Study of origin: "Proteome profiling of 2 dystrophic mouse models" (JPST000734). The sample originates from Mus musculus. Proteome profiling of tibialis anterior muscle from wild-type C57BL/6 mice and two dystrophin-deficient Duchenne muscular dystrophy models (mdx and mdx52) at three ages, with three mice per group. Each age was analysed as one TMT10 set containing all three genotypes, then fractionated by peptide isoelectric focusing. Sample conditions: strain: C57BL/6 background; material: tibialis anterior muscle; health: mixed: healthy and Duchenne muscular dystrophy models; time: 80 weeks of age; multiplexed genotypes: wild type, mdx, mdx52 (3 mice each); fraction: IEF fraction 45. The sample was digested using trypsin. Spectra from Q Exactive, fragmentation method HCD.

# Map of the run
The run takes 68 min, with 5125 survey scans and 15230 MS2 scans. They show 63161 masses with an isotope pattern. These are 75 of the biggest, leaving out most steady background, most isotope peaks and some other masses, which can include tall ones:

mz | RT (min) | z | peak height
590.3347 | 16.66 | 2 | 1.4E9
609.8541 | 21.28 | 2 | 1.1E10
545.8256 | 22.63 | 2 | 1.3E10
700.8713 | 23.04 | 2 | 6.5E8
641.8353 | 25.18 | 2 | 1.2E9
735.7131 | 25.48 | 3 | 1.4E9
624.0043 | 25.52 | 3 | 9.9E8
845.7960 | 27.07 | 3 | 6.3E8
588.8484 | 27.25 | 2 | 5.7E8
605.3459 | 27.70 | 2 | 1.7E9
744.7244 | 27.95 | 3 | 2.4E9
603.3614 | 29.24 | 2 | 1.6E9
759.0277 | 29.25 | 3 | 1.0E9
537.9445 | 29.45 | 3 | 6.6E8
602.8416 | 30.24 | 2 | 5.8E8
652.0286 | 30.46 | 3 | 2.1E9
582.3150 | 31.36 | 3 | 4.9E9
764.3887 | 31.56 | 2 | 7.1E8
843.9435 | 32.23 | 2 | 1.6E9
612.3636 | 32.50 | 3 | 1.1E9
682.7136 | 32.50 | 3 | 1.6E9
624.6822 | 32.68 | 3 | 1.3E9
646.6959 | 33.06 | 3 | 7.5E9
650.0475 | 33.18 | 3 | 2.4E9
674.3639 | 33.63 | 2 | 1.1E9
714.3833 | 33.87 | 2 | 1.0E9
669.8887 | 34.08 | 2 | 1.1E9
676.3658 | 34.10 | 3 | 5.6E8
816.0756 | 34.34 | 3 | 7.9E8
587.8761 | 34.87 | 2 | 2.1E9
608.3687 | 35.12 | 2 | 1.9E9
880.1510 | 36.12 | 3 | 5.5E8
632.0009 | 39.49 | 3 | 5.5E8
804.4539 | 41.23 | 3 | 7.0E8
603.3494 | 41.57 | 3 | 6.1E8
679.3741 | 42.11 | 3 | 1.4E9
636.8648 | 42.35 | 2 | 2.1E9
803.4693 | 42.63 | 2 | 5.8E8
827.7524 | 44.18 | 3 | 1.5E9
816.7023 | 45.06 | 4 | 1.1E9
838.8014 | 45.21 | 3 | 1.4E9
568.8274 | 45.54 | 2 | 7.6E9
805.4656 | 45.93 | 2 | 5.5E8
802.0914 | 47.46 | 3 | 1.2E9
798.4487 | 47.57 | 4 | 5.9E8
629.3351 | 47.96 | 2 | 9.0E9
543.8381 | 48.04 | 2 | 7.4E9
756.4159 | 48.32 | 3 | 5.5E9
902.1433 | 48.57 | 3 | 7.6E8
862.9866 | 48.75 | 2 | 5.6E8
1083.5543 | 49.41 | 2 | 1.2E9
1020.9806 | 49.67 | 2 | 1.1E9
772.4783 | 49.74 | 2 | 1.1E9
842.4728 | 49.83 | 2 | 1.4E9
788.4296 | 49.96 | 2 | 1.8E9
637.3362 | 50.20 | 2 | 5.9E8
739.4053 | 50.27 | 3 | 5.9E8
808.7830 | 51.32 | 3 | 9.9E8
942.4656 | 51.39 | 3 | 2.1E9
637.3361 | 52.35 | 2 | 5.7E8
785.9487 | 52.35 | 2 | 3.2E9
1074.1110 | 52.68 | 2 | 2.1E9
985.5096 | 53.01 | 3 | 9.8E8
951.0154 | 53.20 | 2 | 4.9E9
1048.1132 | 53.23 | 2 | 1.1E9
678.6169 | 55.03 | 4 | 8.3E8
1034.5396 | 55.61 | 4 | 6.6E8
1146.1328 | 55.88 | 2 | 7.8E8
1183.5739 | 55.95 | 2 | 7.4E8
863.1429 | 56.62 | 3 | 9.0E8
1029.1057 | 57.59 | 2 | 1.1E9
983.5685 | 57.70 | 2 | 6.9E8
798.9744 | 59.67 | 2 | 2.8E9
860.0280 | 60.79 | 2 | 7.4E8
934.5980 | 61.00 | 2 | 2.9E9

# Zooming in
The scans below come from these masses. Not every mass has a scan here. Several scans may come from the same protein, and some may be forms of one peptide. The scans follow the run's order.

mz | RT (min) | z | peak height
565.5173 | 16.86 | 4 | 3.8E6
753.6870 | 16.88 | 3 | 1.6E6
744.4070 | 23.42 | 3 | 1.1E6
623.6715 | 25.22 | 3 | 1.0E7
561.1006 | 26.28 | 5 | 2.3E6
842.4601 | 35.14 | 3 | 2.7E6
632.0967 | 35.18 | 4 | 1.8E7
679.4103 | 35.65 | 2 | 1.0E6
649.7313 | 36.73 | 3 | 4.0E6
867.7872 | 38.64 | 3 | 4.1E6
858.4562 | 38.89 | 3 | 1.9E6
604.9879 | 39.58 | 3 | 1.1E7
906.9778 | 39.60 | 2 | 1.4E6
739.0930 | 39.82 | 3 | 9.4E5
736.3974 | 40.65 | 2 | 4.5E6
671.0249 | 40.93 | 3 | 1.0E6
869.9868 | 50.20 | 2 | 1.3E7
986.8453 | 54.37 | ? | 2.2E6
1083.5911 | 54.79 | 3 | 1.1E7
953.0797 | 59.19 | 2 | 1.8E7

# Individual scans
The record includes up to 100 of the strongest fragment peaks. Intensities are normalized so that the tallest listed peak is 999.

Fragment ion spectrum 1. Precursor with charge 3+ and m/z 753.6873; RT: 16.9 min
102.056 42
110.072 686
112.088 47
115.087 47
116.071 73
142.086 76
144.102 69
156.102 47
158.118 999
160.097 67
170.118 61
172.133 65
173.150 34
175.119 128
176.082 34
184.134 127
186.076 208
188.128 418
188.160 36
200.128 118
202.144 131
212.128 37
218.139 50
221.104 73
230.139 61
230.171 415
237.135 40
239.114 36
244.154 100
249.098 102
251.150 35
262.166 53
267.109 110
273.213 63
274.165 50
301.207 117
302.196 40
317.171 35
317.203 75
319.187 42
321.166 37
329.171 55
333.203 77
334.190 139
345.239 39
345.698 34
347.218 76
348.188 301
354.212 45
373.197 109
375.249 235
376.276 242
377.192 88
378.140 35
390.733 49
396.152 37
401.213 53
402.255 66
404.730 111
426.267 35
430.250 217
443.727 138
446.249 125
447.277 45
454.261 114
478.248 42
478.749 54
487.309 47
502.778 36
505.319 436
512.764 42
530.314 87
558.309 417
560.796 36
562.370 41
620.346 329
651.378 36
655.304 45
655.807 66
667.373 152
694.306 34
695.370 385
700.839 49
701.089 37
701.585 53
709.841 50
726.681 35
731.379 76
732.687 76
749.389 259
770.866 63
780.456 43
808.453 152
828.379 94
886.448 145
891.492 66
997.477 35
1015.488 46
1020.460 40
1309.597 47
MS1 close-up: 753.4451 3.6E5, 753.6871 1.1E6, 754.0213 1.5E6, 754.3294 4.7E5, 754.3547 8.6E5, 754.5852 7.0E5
Sequence: (tmt)-AEQHLM(ox)C(cam)EEHEDEK(tmt)
Probability: 99%
From: Tripartite motif-containing protein 54 (Trim54, Q9ERP3)
Assigned peaks: {"102.056": "Imm-E", "110.072": "Imm-H", "230.171": "intact tag", "239.114": "EH-CO internal", "244.154": "y2-H2O++", "249.098": "EH-H2O internal", "251.150": "HL internal", "267.109": "EH internal", "273.213": "a1", "301.207": "b1", "348.188": "b4++", "376.276": "y1", "378.140": "EEH-H2O internal", "396.152": "EEH internal", "402.255": "a2", "404.730": "b5++", "430.250": "b2", "443.727": "y5++", "478.248": "b6++", "487.309": "y2-H2O", "505.319": "y2", "530.314": "a3", "558.309": "b3", "620.346": "y3", "667.373": "a4", "695.370": "b4", "731.379": "y4-H2O", "749.389": "y4", "780.456": "a5", "808.453": "b5", "886.448": "y5", "891.492": "b6-CH4SO", "997.477": "y6-H2O", "1015.488": "y6"}

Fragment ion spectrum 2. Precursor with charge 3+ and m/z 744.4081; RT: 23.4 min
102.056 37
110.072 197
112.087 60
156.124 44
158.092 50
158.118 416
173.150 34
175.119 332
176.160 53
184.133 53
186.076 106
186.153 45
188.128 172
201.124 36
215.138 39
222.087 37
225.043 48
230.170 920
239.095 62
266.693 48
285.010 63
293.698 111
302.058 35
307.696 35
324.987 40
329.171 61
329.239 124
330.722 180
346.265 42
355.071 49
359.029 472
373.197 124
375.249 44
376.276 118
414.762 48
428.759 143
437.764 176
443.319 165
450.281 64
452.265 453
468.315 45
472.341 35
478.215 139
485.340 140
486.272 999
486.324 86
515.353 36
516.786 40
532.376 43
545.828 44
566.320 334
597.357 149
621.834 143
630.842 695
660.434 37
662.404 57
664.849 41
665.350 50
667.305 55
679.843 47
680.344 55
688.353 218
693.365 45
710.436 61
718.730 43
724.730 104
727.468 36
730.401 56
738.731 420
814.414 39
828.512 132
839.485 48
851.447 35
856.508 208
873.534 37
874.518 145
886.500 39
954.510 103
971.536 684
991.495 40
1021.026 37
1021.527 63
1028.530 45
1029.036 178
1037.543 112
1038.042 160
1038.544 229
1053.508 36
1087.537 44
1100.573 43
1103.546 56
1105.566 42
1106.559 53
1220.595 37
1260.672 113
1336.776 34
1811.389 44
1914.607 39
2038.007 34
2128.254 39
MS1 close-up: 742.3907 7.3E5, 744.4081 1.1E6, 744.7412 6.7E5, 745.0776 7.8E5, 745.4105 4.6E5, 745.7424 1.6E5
Sequence: no peptide assigned

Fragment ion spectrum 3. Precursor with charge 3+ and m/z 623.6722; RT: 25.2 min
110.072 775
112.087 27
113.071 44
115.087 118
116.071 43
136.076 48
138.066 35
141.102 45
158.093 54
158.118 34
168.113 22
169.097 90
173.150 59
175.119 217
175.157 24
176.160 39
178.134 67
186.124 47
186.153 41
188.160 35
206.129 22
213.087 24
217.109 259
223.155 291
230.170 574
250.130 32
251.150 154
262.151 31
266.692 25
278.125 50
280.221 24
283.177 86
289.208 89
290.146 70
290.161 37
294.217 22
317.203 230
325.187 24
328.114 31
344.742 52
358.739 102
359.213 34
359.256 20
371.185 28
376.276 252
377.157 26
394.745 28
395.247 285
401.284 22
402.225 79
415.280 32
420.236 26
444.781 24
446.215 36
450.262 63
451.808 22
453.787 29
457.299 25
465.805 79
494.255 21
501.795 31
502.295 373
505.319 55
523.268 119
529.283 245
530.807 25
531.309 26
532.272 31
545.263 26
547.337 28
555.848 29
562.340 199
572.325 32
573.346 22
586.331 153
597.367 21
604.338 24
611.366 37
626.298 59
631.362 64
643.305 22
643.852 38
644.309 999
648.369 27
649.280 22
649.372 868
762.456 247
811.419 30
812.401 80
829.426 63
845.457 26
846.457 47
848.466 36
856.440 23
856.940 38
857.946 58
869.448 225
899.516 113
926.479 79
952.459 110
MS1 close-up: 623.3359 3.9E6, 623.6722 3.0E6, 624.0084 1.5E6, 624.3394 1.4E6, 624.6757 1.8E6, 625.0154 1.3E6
Sequence: (tmt)-SPDDPARHISGEK(tmt) as its M+2 isotope
Probability: 90%
From: Beta-enolase (Eno3, P21550)
Assigned peaks: {"110.072": "Imm-H", "112.087": "Imm-R-NH3", "141.102": "PA-CO internal", "169.097": "PA internal", "213.087": "PD internal", "223.155": "HI-CO internal", "230.170": "intact tag", "251.150": "HI internal", "289.208": "a1", "317.203": "b1", "325.187": "y4++", "328.114": "PDD internal", "376.276": "y1", "450.262": "y6++", "505.319": "y2", "529.283": "b3", "562.340": "y3", "626.298": "b4-H2O", "631.362": "y4-H2O", "644.309": "b4", "649.372": "y4", "762.456": "y5", "812.401": "b6", "899.516": "y6"}

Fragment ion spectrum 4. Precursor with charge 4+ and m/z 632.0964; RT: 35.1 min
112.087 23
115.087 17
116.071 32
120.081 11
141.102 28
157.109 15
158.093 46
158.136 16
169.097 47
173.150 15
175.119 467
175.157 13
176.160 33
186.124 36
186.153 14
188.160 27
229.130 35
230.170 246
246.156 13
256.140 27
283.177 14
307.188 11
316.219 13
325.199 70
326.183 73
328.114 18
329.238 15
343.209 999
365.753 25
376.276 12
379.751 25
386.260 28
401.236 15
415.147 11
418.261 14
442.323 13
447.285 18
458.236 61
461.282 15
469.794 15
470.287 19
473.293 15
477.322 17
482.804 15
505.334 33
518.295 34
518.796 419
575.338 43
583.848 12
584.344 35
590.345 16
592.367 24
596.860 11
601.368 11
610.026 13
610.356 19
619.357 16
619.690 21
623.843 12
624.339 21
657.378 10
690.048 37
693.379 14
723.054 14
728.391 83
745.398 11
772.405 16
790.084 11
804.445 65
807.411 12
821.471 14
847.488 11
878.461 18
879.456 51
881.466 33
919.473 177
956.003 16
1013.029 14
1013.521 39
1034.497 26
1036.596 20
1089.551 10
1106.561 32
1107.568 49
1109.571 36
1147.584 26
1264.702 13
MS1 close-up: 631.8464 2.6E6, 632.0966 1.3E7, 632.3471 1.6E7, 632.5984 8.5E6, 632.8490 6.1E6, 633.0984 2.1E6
Sequence: (tmt)-NGK(tmt)YDLDFK(tmt)SPDDPAR
Probability: 99%
From: Beta-enolase (Eno3, P21550)
Assigned peaks: {"112.087": "Imm-R-NH3", "120.081": "Imm-F", "141.102": "PA-CO internal", "157.109": "y1-H2O", "158.093": "y1-NH3", "169.097": "PA internal", "175.119": "y1", "229.130": "y2-NH3", "230.170": "intact tag", "246.156": "y2", "316.219": "a1", "325.199": "y3-H2O", "326.183": "y3-NH3", "328.114": "PDD internal", "343.209": "y3", "379.751": "b3++", "401.236": "b2", "415.147": "SPDD internal", "458.236": "y4", "461.282": "b4++", "505.334": "FK(tmt) internal", "518.796": "b5++", "575.338": "b6++", "590.345": "b9+++", "592.367": "FK(tmt)S internal", "619.357": "b10+++", "619.690": "b10+++ isotope", "623.843": "b7-H2O++", "624.339": "b7-NH3++", "657.378": "K(tmt)SPD internal", "690.048": "b12+++", "693.379": "GK(tmt)YD internal", "728.391": "b13+++", "745.398": "y11++", "1264.702": "b7"}

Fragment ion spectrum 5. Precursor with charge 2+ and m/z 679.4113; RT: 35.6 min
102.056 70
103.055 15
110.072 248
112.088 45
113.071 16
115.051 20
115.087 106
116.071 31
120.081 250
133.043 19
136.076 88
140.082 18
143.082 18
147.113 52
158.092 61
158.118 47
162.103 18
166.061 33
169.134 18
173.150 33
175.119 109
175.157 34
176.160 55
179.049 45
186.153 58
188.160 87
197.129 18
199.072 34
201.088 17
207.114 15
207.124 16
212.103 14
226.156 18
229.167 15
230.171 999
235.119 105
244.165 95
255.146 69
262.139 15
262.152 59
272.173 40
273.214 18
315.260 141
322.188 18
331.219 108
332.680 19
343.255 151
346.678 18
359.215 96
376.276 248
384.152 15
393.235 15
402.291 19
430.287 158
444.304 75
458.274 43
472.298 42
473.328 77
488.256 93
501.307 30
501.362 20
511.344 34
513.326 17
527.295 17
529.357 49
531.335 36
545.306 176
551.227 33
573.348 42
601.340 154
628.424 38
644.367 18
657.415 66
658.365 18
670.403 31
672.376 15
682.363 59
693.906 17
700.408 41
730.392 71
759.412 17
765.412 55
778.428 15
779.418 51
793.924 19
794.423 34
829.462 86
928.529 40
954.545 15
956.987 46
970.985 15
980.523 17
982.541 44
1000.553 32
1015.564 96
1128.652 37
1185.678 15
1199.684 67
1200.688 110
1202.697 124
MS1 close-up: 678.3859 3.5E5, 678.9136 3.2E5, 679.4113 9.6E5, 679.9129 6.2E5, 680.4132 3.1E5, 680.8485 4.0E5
Sequence: (tmt)-LSVVD(-h2o)QEK(tmt)
Probability: 75%
Also possible: (tmt)-LSVVDQE(-h2o)K(tmt) 10%
From: Beta-enolase (Eno3, P21550)
Assigned peaks for the first candidate: {"102.056": "Imm-E", "230.171": "intact tag", "315.260": "a1", "343.255": "b1", "376.276": "y1", "402.291": "a2", "430.287": "b2", "501.362": "a3", "511.344": "b3-H2O", "529.357": "b3", "628.424": "b4", "670.403": "parent-H2O++", "730.392": "y4", "829.462": "y5", "928.529": "y6", "954.545": "a7", "982.541": "b7", "1015.564": "y7"}

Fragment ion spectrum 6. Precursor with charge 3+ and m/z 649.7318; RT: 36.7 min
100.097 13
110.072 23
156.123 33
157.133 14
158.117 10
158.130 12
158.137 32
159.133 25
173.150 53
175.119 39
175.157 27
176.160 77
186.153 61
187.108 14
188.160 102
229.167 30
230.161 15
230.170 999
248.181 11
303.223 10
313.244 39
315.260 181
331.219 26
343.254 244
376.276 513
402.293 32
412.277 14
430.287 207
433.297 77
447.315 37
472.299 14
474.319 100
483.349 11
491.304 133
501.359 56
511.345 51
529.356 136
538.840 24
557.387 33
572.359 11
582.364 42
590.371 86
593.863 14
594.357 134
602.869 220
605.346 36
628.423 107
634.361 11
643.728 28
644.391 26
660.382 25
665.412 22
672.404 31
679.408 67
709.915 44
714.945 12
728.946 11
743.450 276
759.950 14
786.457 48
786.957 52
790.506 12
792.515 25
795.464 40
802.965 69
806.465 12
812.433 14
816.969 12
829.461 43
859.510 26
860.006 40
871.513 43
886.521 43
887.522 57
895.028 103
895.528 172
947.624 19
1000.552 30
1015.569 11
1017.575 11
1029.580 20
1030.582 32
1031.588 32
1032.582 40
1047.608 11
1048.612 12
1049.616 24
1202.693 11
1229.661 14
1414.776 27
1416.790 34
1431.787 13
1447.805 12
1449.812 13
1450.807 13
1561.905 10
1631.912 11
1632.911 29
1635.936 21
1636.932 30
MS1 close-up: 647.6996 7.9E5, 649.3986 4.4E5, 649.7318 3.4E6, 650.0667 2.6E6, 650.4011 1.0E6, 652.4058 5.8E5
Sequence: (tmt)-LSVVDQEK(tmt)VDK(tmt)
Probability: 99%
From: Beta-enolase (Eno3, P21550)
Assigned peaks: {"187.108": "SV internal", "230.170": "intact tag", "315.260": "a1", "343.254": "b1", "376.276": "y1", "402.293": "a2", "412.277": "b2-H2O", "430.287": "b2", "474.319": "y4++", "491.304": "y2", "501.359": "a3", "511.345": "b3-H2O", "529.356": "b3", "538.840": "y5++", "572.359": "y3-H2O", "590.371": "y3", "593.863": "y6-H2O++", "594.357": "y6-NH3++", "602.869": "y6++", "628.423": "b4", "643.728": "parent-H2O+++", "660.382": "y7++", "679.408": "b8++", "709.915": "y8++", "728.946": "b9++", "743.450": "b5", "786.457": "b10++", "786.957": "b10++ isotope", "802.965": "y10++", "871.513": "b6", "947.624": "y4", "1000.552": "b7"}

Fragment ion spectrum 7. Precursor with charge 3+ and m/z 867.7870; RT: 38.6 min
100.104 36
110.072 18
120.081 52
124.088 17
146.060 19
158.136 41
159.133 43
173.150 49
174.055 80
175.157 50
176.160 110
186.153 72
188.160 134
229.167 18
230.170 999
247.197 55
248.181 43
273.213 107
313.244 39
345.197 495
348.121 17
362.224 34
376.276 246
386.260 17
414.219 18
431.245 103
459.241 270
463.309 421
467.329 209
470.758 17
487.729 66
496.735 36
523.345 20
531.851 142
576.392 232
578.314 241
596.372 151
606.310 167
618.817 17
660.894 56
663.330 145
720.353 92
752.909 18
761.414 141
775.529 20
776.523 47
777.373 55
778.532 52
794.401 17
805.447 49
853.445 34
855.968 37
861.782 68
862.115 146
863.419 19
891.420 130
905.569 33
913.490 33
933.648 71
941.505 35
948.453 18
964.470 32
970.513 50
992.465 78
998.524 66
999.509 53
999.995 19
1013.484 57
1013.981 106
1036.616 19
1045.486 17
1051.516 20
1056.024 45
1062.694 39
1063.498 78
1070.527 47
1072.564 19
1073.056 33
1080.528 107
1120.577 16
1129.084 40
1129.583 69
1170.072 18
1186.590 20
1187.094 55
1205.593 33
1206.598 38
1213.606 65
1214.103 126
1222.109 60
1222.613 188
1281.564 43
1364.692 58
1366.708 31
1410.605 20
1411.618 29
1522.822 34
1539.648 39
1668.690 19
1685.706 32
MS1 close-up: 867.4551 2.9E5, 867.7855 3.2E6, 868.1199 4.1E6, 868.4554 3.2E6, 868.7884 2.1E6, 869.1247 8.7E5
Sequence: (tmt)-DNFGGGNTAW(diox)EEEK(tmt)LSK(tmt)
Probability: 90%
From: Protein disulfide isomerase Creld1 (Creld1, Q91XD7)
Assigned peaks: {"120.081": "Imm-F", "230.170": "intact tag", "345.197": "b1", "348.121": "W(diox)E internal", "376.276": "y1", "431.245": "a2", "459.241": "b2", "463.309": "y2", "467.329": "y4++", "531.851": "y5++", "576.392": "y3", "578.314": "a3", "596.372": "y6++", "606.310": "b3", "660.894": "y7++", "663.330": "b4", "720.353": "b5", "761.414": "y8-NH3++", "777.373": "b6", "805.447": "y9++", "855.968": "y10++", "861.782": "parent-H2O+++", "862.115": "parent-NH3+++", "863.419": "a7", "891.420": "b7", "933.648": "y4", "941.505": "y12++", "964.470": "a8", "992.465": "b8", "998.524": "y14++", "1013.484": "b14++", "1013.981": "b14++ isotope", "1045.486": "b9-H2O", "1062.694": "y5", "1063.498": "b9", "1129.084": "y16++", "1129.583": "y16++ isotope", "1281.564": "b10", "1410.605": "b11", "1411.618": "b11 isotope", "1539.648": "b12", "1668.690": "b13"}

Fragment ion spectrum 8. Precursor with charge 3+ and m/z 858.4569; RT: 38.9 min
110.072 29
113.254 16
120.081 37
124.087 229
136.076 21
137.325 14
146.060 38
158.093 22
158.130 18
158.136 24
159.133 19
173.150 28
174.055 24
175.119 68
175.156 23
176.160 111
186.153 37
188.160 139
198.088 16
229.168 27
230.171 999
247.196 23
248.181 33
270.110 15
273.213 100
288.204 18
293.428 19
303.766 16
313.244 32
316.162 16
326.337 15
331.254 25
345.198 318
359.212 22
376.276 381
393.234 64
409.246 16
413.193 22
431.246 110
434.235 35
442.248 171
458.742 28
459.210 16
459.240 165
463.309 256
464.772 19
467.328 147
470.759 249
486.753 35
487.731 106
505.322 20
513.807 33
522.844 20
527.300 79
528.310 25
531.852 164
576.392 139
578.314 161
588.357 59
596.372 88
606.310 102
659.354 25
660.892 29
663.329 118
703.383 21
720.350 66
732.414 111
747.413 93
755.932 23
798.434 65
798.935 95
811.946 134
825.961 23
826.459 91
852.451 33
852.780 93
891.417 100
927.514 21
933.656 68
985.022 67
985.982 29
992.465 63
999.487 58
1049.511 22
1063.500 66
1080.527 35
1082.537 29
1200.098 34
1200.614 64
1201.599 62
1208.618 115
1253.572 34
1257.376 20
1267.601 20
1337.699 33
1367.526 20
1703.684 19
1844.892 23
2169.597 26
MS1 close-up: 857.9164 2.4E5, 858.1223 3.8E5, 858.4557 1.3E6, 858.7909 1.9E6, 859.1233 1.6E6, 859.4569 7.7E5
Relative to scan 7, the neutral mass is about 27.99 Da lighter. The peaks in common include that scan's y1, y2, y3, y4, y4++, y5++, y6++ and y7++. Shifted by that mass, divided by the ion's charge: that scan's b10 to 1253.572, b14++ to 999.487, y12++ to 927.514.
Sequence: (tmt)-DNFGGGNTAW(kyn)EEEK(tmt)LSK(tmt)
Probability: 90%
From: Protein disulfide isomerase Creld1 (Creld1, Q91XD7)
Assigned peaks: {"120.081": "Imm-F", "230.171": "intact tag", "345.198": "b1", "376.276": "y1", "431.246": "a2", "459.240": "b2", "463.309": "y2", "467.328": "y4++", "522.844": "y5-H2O++", "531.852": "y5++", "576.392": "y3", "578.314": "a3", "596.372": "y6++", "606.310": "b3", "660.892": "y7++", "663.329": "b4", "720.350": "b5", "747.413": "y8-NH3++", "755.932": "y8++", "852.451": "parent-H2O+++", "852.780": "parent-NH3+++", "891.417": "b7", "927.514": "y12++", "933.656": "y4", "992.465": "b8", "999.487": "b14++", "1063.500": "b9", "1253.572": "b10"}

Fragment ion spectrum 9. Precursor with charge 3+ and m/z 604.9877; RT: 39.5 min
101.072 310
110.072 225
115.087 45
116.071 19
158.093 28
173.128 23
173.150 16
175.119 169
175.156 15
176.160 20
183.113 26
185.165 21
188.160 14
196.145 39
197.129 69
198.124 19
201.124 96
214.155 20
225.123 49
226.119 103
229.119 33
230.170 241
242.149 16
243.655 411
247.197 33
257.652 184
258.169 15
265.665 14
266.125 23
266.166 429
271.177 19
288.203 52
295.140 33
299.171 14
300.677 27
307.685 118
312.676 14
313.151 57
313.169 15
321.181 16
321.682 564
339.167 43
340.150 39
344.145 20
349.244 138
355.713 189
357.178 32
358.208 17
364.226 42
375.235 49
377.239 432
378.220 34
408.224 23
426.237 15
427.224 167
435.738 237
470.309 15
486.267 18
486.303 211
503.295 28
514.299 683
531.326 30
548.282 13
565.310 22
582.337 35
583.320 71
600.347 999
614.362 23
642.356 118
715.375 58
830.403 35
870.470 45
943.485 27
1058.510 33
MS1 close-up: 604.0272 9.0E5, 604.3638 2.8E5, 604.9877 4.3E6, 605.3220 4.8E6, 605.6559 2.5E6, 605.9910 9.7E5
Sequence: (tmt)-FHQLDIDDPQSIR
Probability: 99%
From: Carbonyl reductase [NADPH] 3 (Cbr3, Q8K354)
Assigned peaks: {"101.072": "Imm-Q", "110.072": "Imm-H", "158.093": "y1-NH3", "173.128": "SI-CO internal", "175.119": "y1", "183.113": "SI-H2O internal", "198.124": "PQ-CO internal", "201.124": "SI internal", "214.155": "QL-CO internal", "226.119": "PQ internal", "229.119": "LD internal", "230.170": "intact tag", "242.149": "QL internal", "257.652": "b2++", "266.125": "HQ internal", "271.177": "y2-NH3", "288.203": "y2", "295.140": "PQS-H2O internal", "300.677": "y5++", "312.676": "b3-H2O++", "313.151": "PQS internal", "313.169": "b3-NH3++", "321.682": "b3++", "344.145": "DID internal", "349.244": "a1", "357.178": "QLD internal", "358.208": "y3-NH3", "375.235": "y3", "377.239": "b1", "378.220": "b4++", "426.237": "PQSI internal", "427.224": "b5-NH3++", "435.738": "b5++", "486.267": "y4-NH3", "486.303": "a2", "503.295": "y4", "514.299": "b2", "582.337": "y5-H2O", "583.320": "y5-NH3", "600.347": "y5", "614.362": "a3", "642.356": "b3", "715.375": "y6", "830.403": "y7", "870.470": "b5", "943.485": "y8", "1058.510": "y9"}

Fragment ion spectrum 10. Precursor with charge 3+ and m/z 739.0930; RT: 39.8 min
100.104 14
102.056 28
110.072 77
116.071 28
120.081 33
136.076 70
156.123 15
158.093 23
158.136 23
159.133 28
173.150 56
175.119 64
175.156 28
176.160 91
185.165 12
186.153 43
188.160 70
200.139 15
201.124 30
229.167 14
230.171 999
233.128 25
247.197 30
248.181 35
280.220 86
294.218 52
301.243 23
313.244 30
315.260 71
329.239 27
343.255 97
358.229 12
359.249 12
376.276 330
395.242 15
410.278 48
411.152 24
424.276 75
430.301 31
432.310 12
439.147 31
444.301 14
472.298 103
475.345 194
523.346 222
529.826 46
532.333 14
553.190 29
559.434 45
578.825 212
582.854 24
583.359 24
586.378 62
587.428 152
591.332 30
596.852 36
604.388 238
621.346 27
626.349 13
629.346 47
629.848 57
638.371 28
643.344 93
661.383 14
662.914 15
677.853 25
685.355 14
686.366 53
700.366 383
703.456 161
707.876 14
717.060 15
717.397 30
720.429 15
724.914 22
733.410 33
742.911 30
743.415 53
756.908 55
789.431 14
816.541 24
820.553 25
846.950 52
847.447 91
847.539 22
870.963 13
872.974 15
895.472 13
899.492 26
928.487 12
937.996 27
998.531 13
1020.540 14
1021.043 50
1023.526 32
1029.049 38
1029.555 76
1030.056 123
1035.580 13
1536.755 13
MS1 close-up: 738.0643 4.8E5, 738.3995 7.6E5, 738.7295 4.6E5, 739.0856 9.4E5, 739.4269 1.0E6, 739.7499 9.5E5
Sequence: (tmt)-K(tmt)PYPD(-h2o)DENLVEVK(tmt)
Probability: 85%
From: Puromycin-sensitive aminopeptidase (Npepps, Q11011)
Assigned peaks: {"102.056": "Imm-E", "136.076": "Imm-Y", "230.171": "intact tag", "294.218": "b1++", "359.249": "y1-NH3", "376.276": "y1", "424.276": "b3++", "439.147": "PD(-h2o)DE internal", "475.345": "y2", "553.190": "PD(-h2o)DEN internal", "559.434": "a1", "578.825": "b6++", "586.378": "y3-H2O", "587.428": "b1", "604.388": "y3", "643.344": "b7++", "700.366": "b8++", "703.456": "y4", "733.410": "parent-NH3+++", "756.908": "b9++", "816.541": "y5", "847.539": "b3", "870.963": "b11++"}

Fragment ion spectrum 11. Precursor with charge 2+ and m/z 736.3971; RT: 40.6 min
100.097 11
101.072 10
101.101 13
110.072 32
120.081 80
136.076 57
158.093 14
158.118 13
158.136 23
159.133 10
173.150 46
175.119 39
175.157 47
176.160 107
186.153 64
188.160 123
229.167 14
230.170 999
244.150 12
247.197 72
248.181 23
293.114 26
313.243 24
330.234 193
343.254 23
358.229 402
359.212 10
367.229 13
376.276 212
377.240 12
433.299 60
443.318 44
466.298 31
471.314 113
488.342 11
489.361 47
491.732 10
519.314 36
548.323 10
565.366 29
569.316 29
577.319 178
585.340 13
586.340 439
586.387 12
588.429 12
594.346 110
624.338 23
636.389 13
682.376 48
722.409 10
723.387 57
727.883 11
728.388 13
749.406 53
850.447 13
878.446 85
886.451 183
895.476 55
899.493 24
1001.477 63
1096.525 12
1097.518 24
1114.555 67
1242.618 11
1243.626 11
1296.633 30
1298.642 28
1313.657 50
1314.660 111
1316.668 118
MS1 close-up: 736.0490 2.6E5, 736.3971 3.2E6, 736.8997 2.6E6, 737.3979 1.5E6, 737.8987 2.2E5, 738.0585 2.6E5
Sequence: (tmt)-QLDYEW(diox)K(tmt)
Probability: 90%
From: 5'-AMP-activated protein kinase catalytic subunit alpha-1 (Prkaa1, Q5EG47)
Assigned peaks: {"101.072": "Imm-Q", "136.076": "Imm-Y", "230.170": "intact tag", "293.114": "YE internal", "330.234": "a1", "358.229": "b1", "376.276": "y1", "443.318": "a2", "471.314": "b2", "569.316": "b3-NH3", "577.319": "y2-NH3", "586.340": "b3", "594.346": "y2", "723.387": "y3", "727.883": "parent-NH3++", "728.388": "parent-NH3++ isotope", "749.406": "b4", "850.447": "a5", "878.446": "b5", "886.451": "y4", "1001.477": "y5", "1096.525": "b6", "1114.555": "y6"}

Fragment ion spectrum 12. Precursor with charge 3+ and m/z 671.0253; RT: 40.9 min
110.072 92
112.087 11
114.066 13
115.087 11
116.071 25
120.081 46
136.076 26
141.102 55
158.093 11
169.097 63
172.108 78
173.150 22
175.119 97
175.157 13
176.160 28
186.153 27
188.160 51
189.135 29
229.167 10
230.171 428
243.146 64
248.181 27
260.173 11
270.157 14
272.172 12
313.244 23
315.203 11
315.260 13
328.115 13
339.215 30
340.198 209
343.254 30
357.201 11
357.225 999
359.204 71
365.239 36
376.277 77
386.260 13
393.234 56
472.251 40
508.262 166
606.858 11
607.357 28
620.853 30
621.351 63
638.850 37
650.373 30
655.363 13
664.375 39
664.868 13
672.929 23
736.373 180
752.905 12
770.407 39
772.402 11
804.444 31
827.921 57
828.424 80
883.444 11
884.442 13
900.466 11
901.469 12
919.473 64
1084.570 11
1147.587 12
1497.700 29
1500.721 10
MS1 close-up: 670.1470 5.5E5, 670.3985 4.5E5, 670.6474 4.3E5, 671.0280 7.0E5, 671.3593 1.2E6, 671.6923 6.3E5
Sequence: (tmt)-YDLDFK(tmt)SPDDPAR(me)
Probability: 85%
From: Beta-enolase (Eno3, P21550)
Assigned peaks: {"120.081": "Imm-F", "136.076": "Imm-Y", "141.102": "PA-CO internal", "169.097": "PA internal", "172.108": "y1-NH3", "189.135": "y1", "230.171": "intact tag", "243.146": "y2-NH3", "260.173": "y2", "328.115": "PDD internal", "339.215": "y3-H2O", "340.198": "y3-NH3", "357.225": "y3", "365.239": "a1", "393.234": "b1", "472.251": "y4", "508.262": "b2", "620.853": "b6++", "621.351": "b3", "655.363": "b7-H2O++", "664.375": "b7++", "736.373": "b4", "770.407": "b9++", "827.921": "b10++", "828.424": "b10++ isotope", "883.444": "b5"}

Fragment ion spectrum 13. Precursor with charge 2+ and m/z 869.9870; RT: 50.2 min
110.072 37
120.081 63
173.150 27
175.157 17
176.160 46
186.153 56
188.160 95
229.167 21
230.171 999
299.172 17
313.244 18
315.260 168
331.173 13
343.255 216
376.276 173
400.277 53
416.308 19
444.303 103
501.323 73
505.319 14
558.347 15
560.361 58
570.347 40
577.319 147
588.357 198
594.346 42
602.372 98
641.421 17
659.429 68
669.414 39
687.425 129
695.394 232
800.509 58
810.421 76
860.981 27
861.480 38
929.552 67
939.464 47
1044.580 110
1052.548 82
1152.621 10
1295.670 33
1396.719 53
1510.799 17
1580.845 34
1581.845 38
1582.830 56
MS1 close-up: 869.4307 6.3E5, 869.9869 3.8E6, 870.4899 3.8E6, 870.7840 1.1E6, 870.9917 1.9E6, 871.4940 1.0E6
Sequence: (tmt)-LTGSVLEDTW(diox)K(tmt)
Probability: 90%
From: Polyadenylate-binding protein-interacting protein 1 (Paip1, Q8VE62)
Assigned peaks: {"230.171": "intact tag", "315.260": "a1", "343.255": "b1", "376.276": "y1", "416.308": "a2", "444.303": "b2", "501.323": "b3", "560.361": "a4", "570.347": "b4-H2O", "577.319": "y2-NH3", "588.357": "b4", "594.346": "y2", "659.429": "a5", "669.414": "b5-H2O", "687.425": "b5", "695.394": "y3", "800.509": "b6", "810.421": "y4", "860.981": "parent-H2O++", "861.480": "parent-NH3++", "929.552": "b7", "939.464": "y5", "1044.580": "b8", "1052.548": "y6", "1295.670": "y9", "1396.719": "y10"}

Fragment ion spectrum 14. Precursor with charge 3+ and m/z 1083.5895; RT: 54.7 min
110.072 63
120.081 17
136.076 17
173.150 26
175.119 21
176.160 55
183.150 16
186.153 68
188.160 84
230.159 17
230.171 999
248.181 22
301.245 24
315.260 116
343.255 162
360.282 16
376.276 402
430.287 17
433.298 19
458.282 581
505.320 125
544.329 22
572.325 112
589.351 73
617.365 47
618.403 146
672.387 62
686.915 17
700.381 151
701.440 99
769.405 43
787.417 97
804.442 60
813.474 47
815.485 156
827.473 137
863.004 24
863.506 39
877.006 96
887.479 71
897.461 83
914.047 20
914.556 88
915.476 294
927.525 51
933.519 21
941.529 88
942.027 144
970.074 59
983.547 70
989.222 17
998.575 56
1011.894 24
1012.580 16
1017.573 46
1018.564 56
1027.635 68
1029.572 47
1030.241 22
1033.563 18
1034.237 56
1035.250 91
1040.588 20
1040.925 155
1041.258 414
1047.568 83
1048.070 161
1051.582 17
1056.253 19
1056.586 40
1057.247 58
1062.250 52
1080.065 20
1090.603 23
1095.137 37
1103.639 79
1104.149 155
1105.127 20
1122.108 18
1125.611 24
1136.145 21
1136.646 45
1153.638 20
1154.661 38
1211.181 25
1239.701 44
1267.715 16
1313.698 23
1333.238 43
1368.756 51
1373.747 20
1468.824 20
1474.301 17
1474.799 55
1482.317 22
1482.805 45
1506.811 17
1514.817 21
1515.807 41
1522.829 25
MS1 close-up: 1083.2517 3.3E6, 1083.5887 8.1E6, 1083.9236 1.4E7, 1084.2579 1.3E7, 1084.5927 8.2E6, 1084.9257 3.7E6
Sequence: (tmt)-IDNQSQPLGNK(tmt)VEM(ox)EIVNM(ox)LEK(tmt)
Probability: 99%
From: Tropomodulin-1 (Tmod1, P49813)
Assigned peaks: {"230.171": "intact tag", "315.260": "a1", "343.255": "b1", "376.276": "y1", "430.287": "a2", "458.282": "b2", "505.320": "y2", "544.329": "a3", "572.325": "b3", "618.403": "y3", "672.387": "a4", "700.381": "b4", "701.440": "y4-CH4SO", "769.405": "b5-H2O", "787.417": "b5", "815.485": "y5-CH4SO", "827.473": "b11++", "877.006": "b12++", "887.479": "a6", "897.461": "b6-H2O", "914.556": "y6-CH4SO", "915.476": "b6", "941.529": "b13++", "942.027": "b13++ isotope", "1027.635": "y7-CH4SO", "1062.250": "parent-CH4SO+++", "1125.611": "b8"}

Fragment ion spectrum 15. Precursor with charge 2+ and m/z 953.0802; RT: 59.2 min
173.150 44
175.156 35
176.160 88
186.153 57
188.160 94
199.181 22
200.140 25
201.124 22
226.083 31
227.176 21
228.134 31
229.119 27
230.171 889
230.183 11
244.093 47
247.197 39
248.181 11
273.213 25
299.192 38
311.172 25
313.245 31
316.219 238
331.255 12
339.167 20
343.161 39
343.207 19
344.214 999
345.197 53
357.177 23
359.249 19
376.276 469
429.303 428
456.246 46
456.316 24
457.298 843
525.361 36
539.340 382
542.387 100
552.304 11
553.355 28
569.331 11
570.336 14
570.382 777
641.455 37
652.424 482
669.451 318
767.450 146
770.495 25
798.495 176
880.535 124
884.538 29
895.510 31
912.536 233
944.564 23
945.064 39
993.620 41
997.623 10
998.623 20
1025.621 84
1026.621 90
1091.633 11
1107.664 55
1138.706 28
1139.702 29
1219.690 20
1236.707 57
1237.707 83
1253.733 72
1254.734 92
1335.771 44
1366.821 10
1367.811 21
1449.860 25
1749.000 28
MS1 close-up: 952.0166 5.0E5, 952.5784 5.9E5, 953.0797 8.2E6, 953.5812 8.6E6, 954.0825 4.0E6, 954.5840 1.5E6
Sequence: (tmt)-NLLVENIIDIYK(tmt)
Probability: 99%
From: Tripartite motif-containing protein 54 (Trim54, Q9ERP3) (or a close relative)
Assigned peaks: {"199.181": "LL-CO internal", "200.140": "NI-CO internal", "201.124": "VE-CO internal", "226.083": "EN-H2O internal", "227.176": "LL internal", "228.134": "NI internal", "229.119": "VE internal", "230.171": "intact tag", "244.093": "EN internal", "316.219": "a1", "339.167": "ENI-H2O internal", "343.161": "VEN internal", "344.214": "b1", "357.177": "ENI internal", "359.249": "y1-NH3", "376.276": "y1", "429.303": "a2", "456.246": "LVEN internal", "457.298": "b2", "539.340": "y2", "542.387": "a3", "553.355": "b3-NH3", "570.382": "b3", "641.455": "a4", "652.424": "y3", "669.451": "b4", "767.450": "y4", "770.495": "a5", "798.495": "b5", "880.535": "y5", "884.538": "a6", "895.510": "b6-NH3", "912.536": "b6", "944.564": "parent-NH3++", "945.064": "parent-NH3++ isotope", "993.620": "y6", "997.623": "a7", "1025.621": "b7", "1026.621": "b7 isotope", "1107.664": "y7", "1138.706": "b8", "1139.702": "b8 isotope", "1219.690": "y8-NH3", "1236.707": "y8", "1237.707": "y8 isotope", "1253.733": "b9", "1254.734": "b9 isotope", "1335.771": "y9", "1366.821": "b10"}

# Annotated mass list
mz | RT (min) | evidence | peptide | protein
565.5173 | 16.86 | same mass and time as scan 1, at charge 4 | (tmt)-AEQHLM(ox)C(cam)EEHEDEK(tmt) | Trim54
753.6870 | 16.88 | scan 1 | (tmt)-AEQHLM(ox)C(cam)EEHEDEK(tmt) | Trim54
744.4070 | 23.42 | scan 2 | unlabelled | -
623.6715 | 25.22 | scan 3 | (tmt)-SPDDPARHISGEK(tmt) as its M+2 isotope | Eno3
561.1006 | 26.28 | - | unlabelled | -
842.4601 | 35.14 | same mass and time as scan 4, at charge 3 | (tmt)-NGK(tmt)YDLDFK(tmt)SPDDPAR | Eno3
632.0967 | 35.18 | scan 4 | (tmt)-NGK(tmt)YDLDFK(tmt)SPDDPAR | Eno3
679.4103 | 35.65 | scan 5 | (tmt)-LSVVD(-h2o)QEK(tmt) (site uncertain) | Eno3
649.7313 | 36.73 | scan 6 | (tmt)-LSVVDQEK(tmt)VDK(tmt) | Eno3
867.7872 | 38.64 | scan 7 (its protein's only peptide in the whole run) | (tmt)-DNFGGGNTAW(diox)EEEK(tmt)LSK(tmt) | Creld1 (rests on one peptide)
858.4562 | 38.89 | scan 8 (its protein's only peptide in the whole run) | (tmt)-DNFGGGNTAW(kyn)EEEK(tmt)LSK(tmt) | Creld1 (rests on one peptide)
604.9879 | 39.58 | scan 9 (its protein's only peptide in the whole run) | (tmt)-FHQLDIDDPQSIR | Cbr3 (rests on one peptide)
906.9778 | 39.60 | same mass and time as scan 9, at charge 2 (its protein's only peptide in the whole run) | (tmt)-FHQLDIDDPQSIR | Cbr3 (rests on one peptide)
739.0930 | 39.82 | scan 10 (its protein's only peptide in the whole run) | (tmt)-K(tmt)PYPD(-h2o)DENLVEVK(tmt) | Npepps (rests on one peptide)
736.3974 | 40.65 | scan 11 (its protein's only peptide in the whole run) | (tmt)-QLDYEW(diox)K(tmt) | Prkaa1 (rests on one peptide)
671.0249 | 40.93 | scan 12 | (tmt)-YDLDFK(tmt)SPDDPAR(me) | Eno3
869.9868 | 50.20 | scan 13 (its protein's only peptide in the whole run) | (tmt)-LTGSVLEDTW(diox)K(tmt) | Paip1 (rests on one peptide)
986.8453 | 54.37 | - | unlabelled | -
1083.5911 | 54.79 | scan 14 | (tmt)-IDNQSQPLGNK(tmt)VEM(ox)EIVNM(ox)LEK(tmt) | Tmod1
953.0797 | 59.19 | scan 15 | (tmt)-NLLVENIIDIYK(tmt) | Trim54 (or a close relative)

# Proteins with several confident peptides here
- Scans 1 and 15: 2 peptides of Tripartite motif-containing protein 54 (Trim54, Q9ERP3). These scans cover residues 98-109 and 120-133 of its 366 residues. 1 of the peptides could also come from a close relative.
- Scans 3, 4, 5, 6 and 12: 5 peptides of Beta-enolase (Eno3, P21550). These scans cover residues 82-92 and 254-275 of its 434 residues.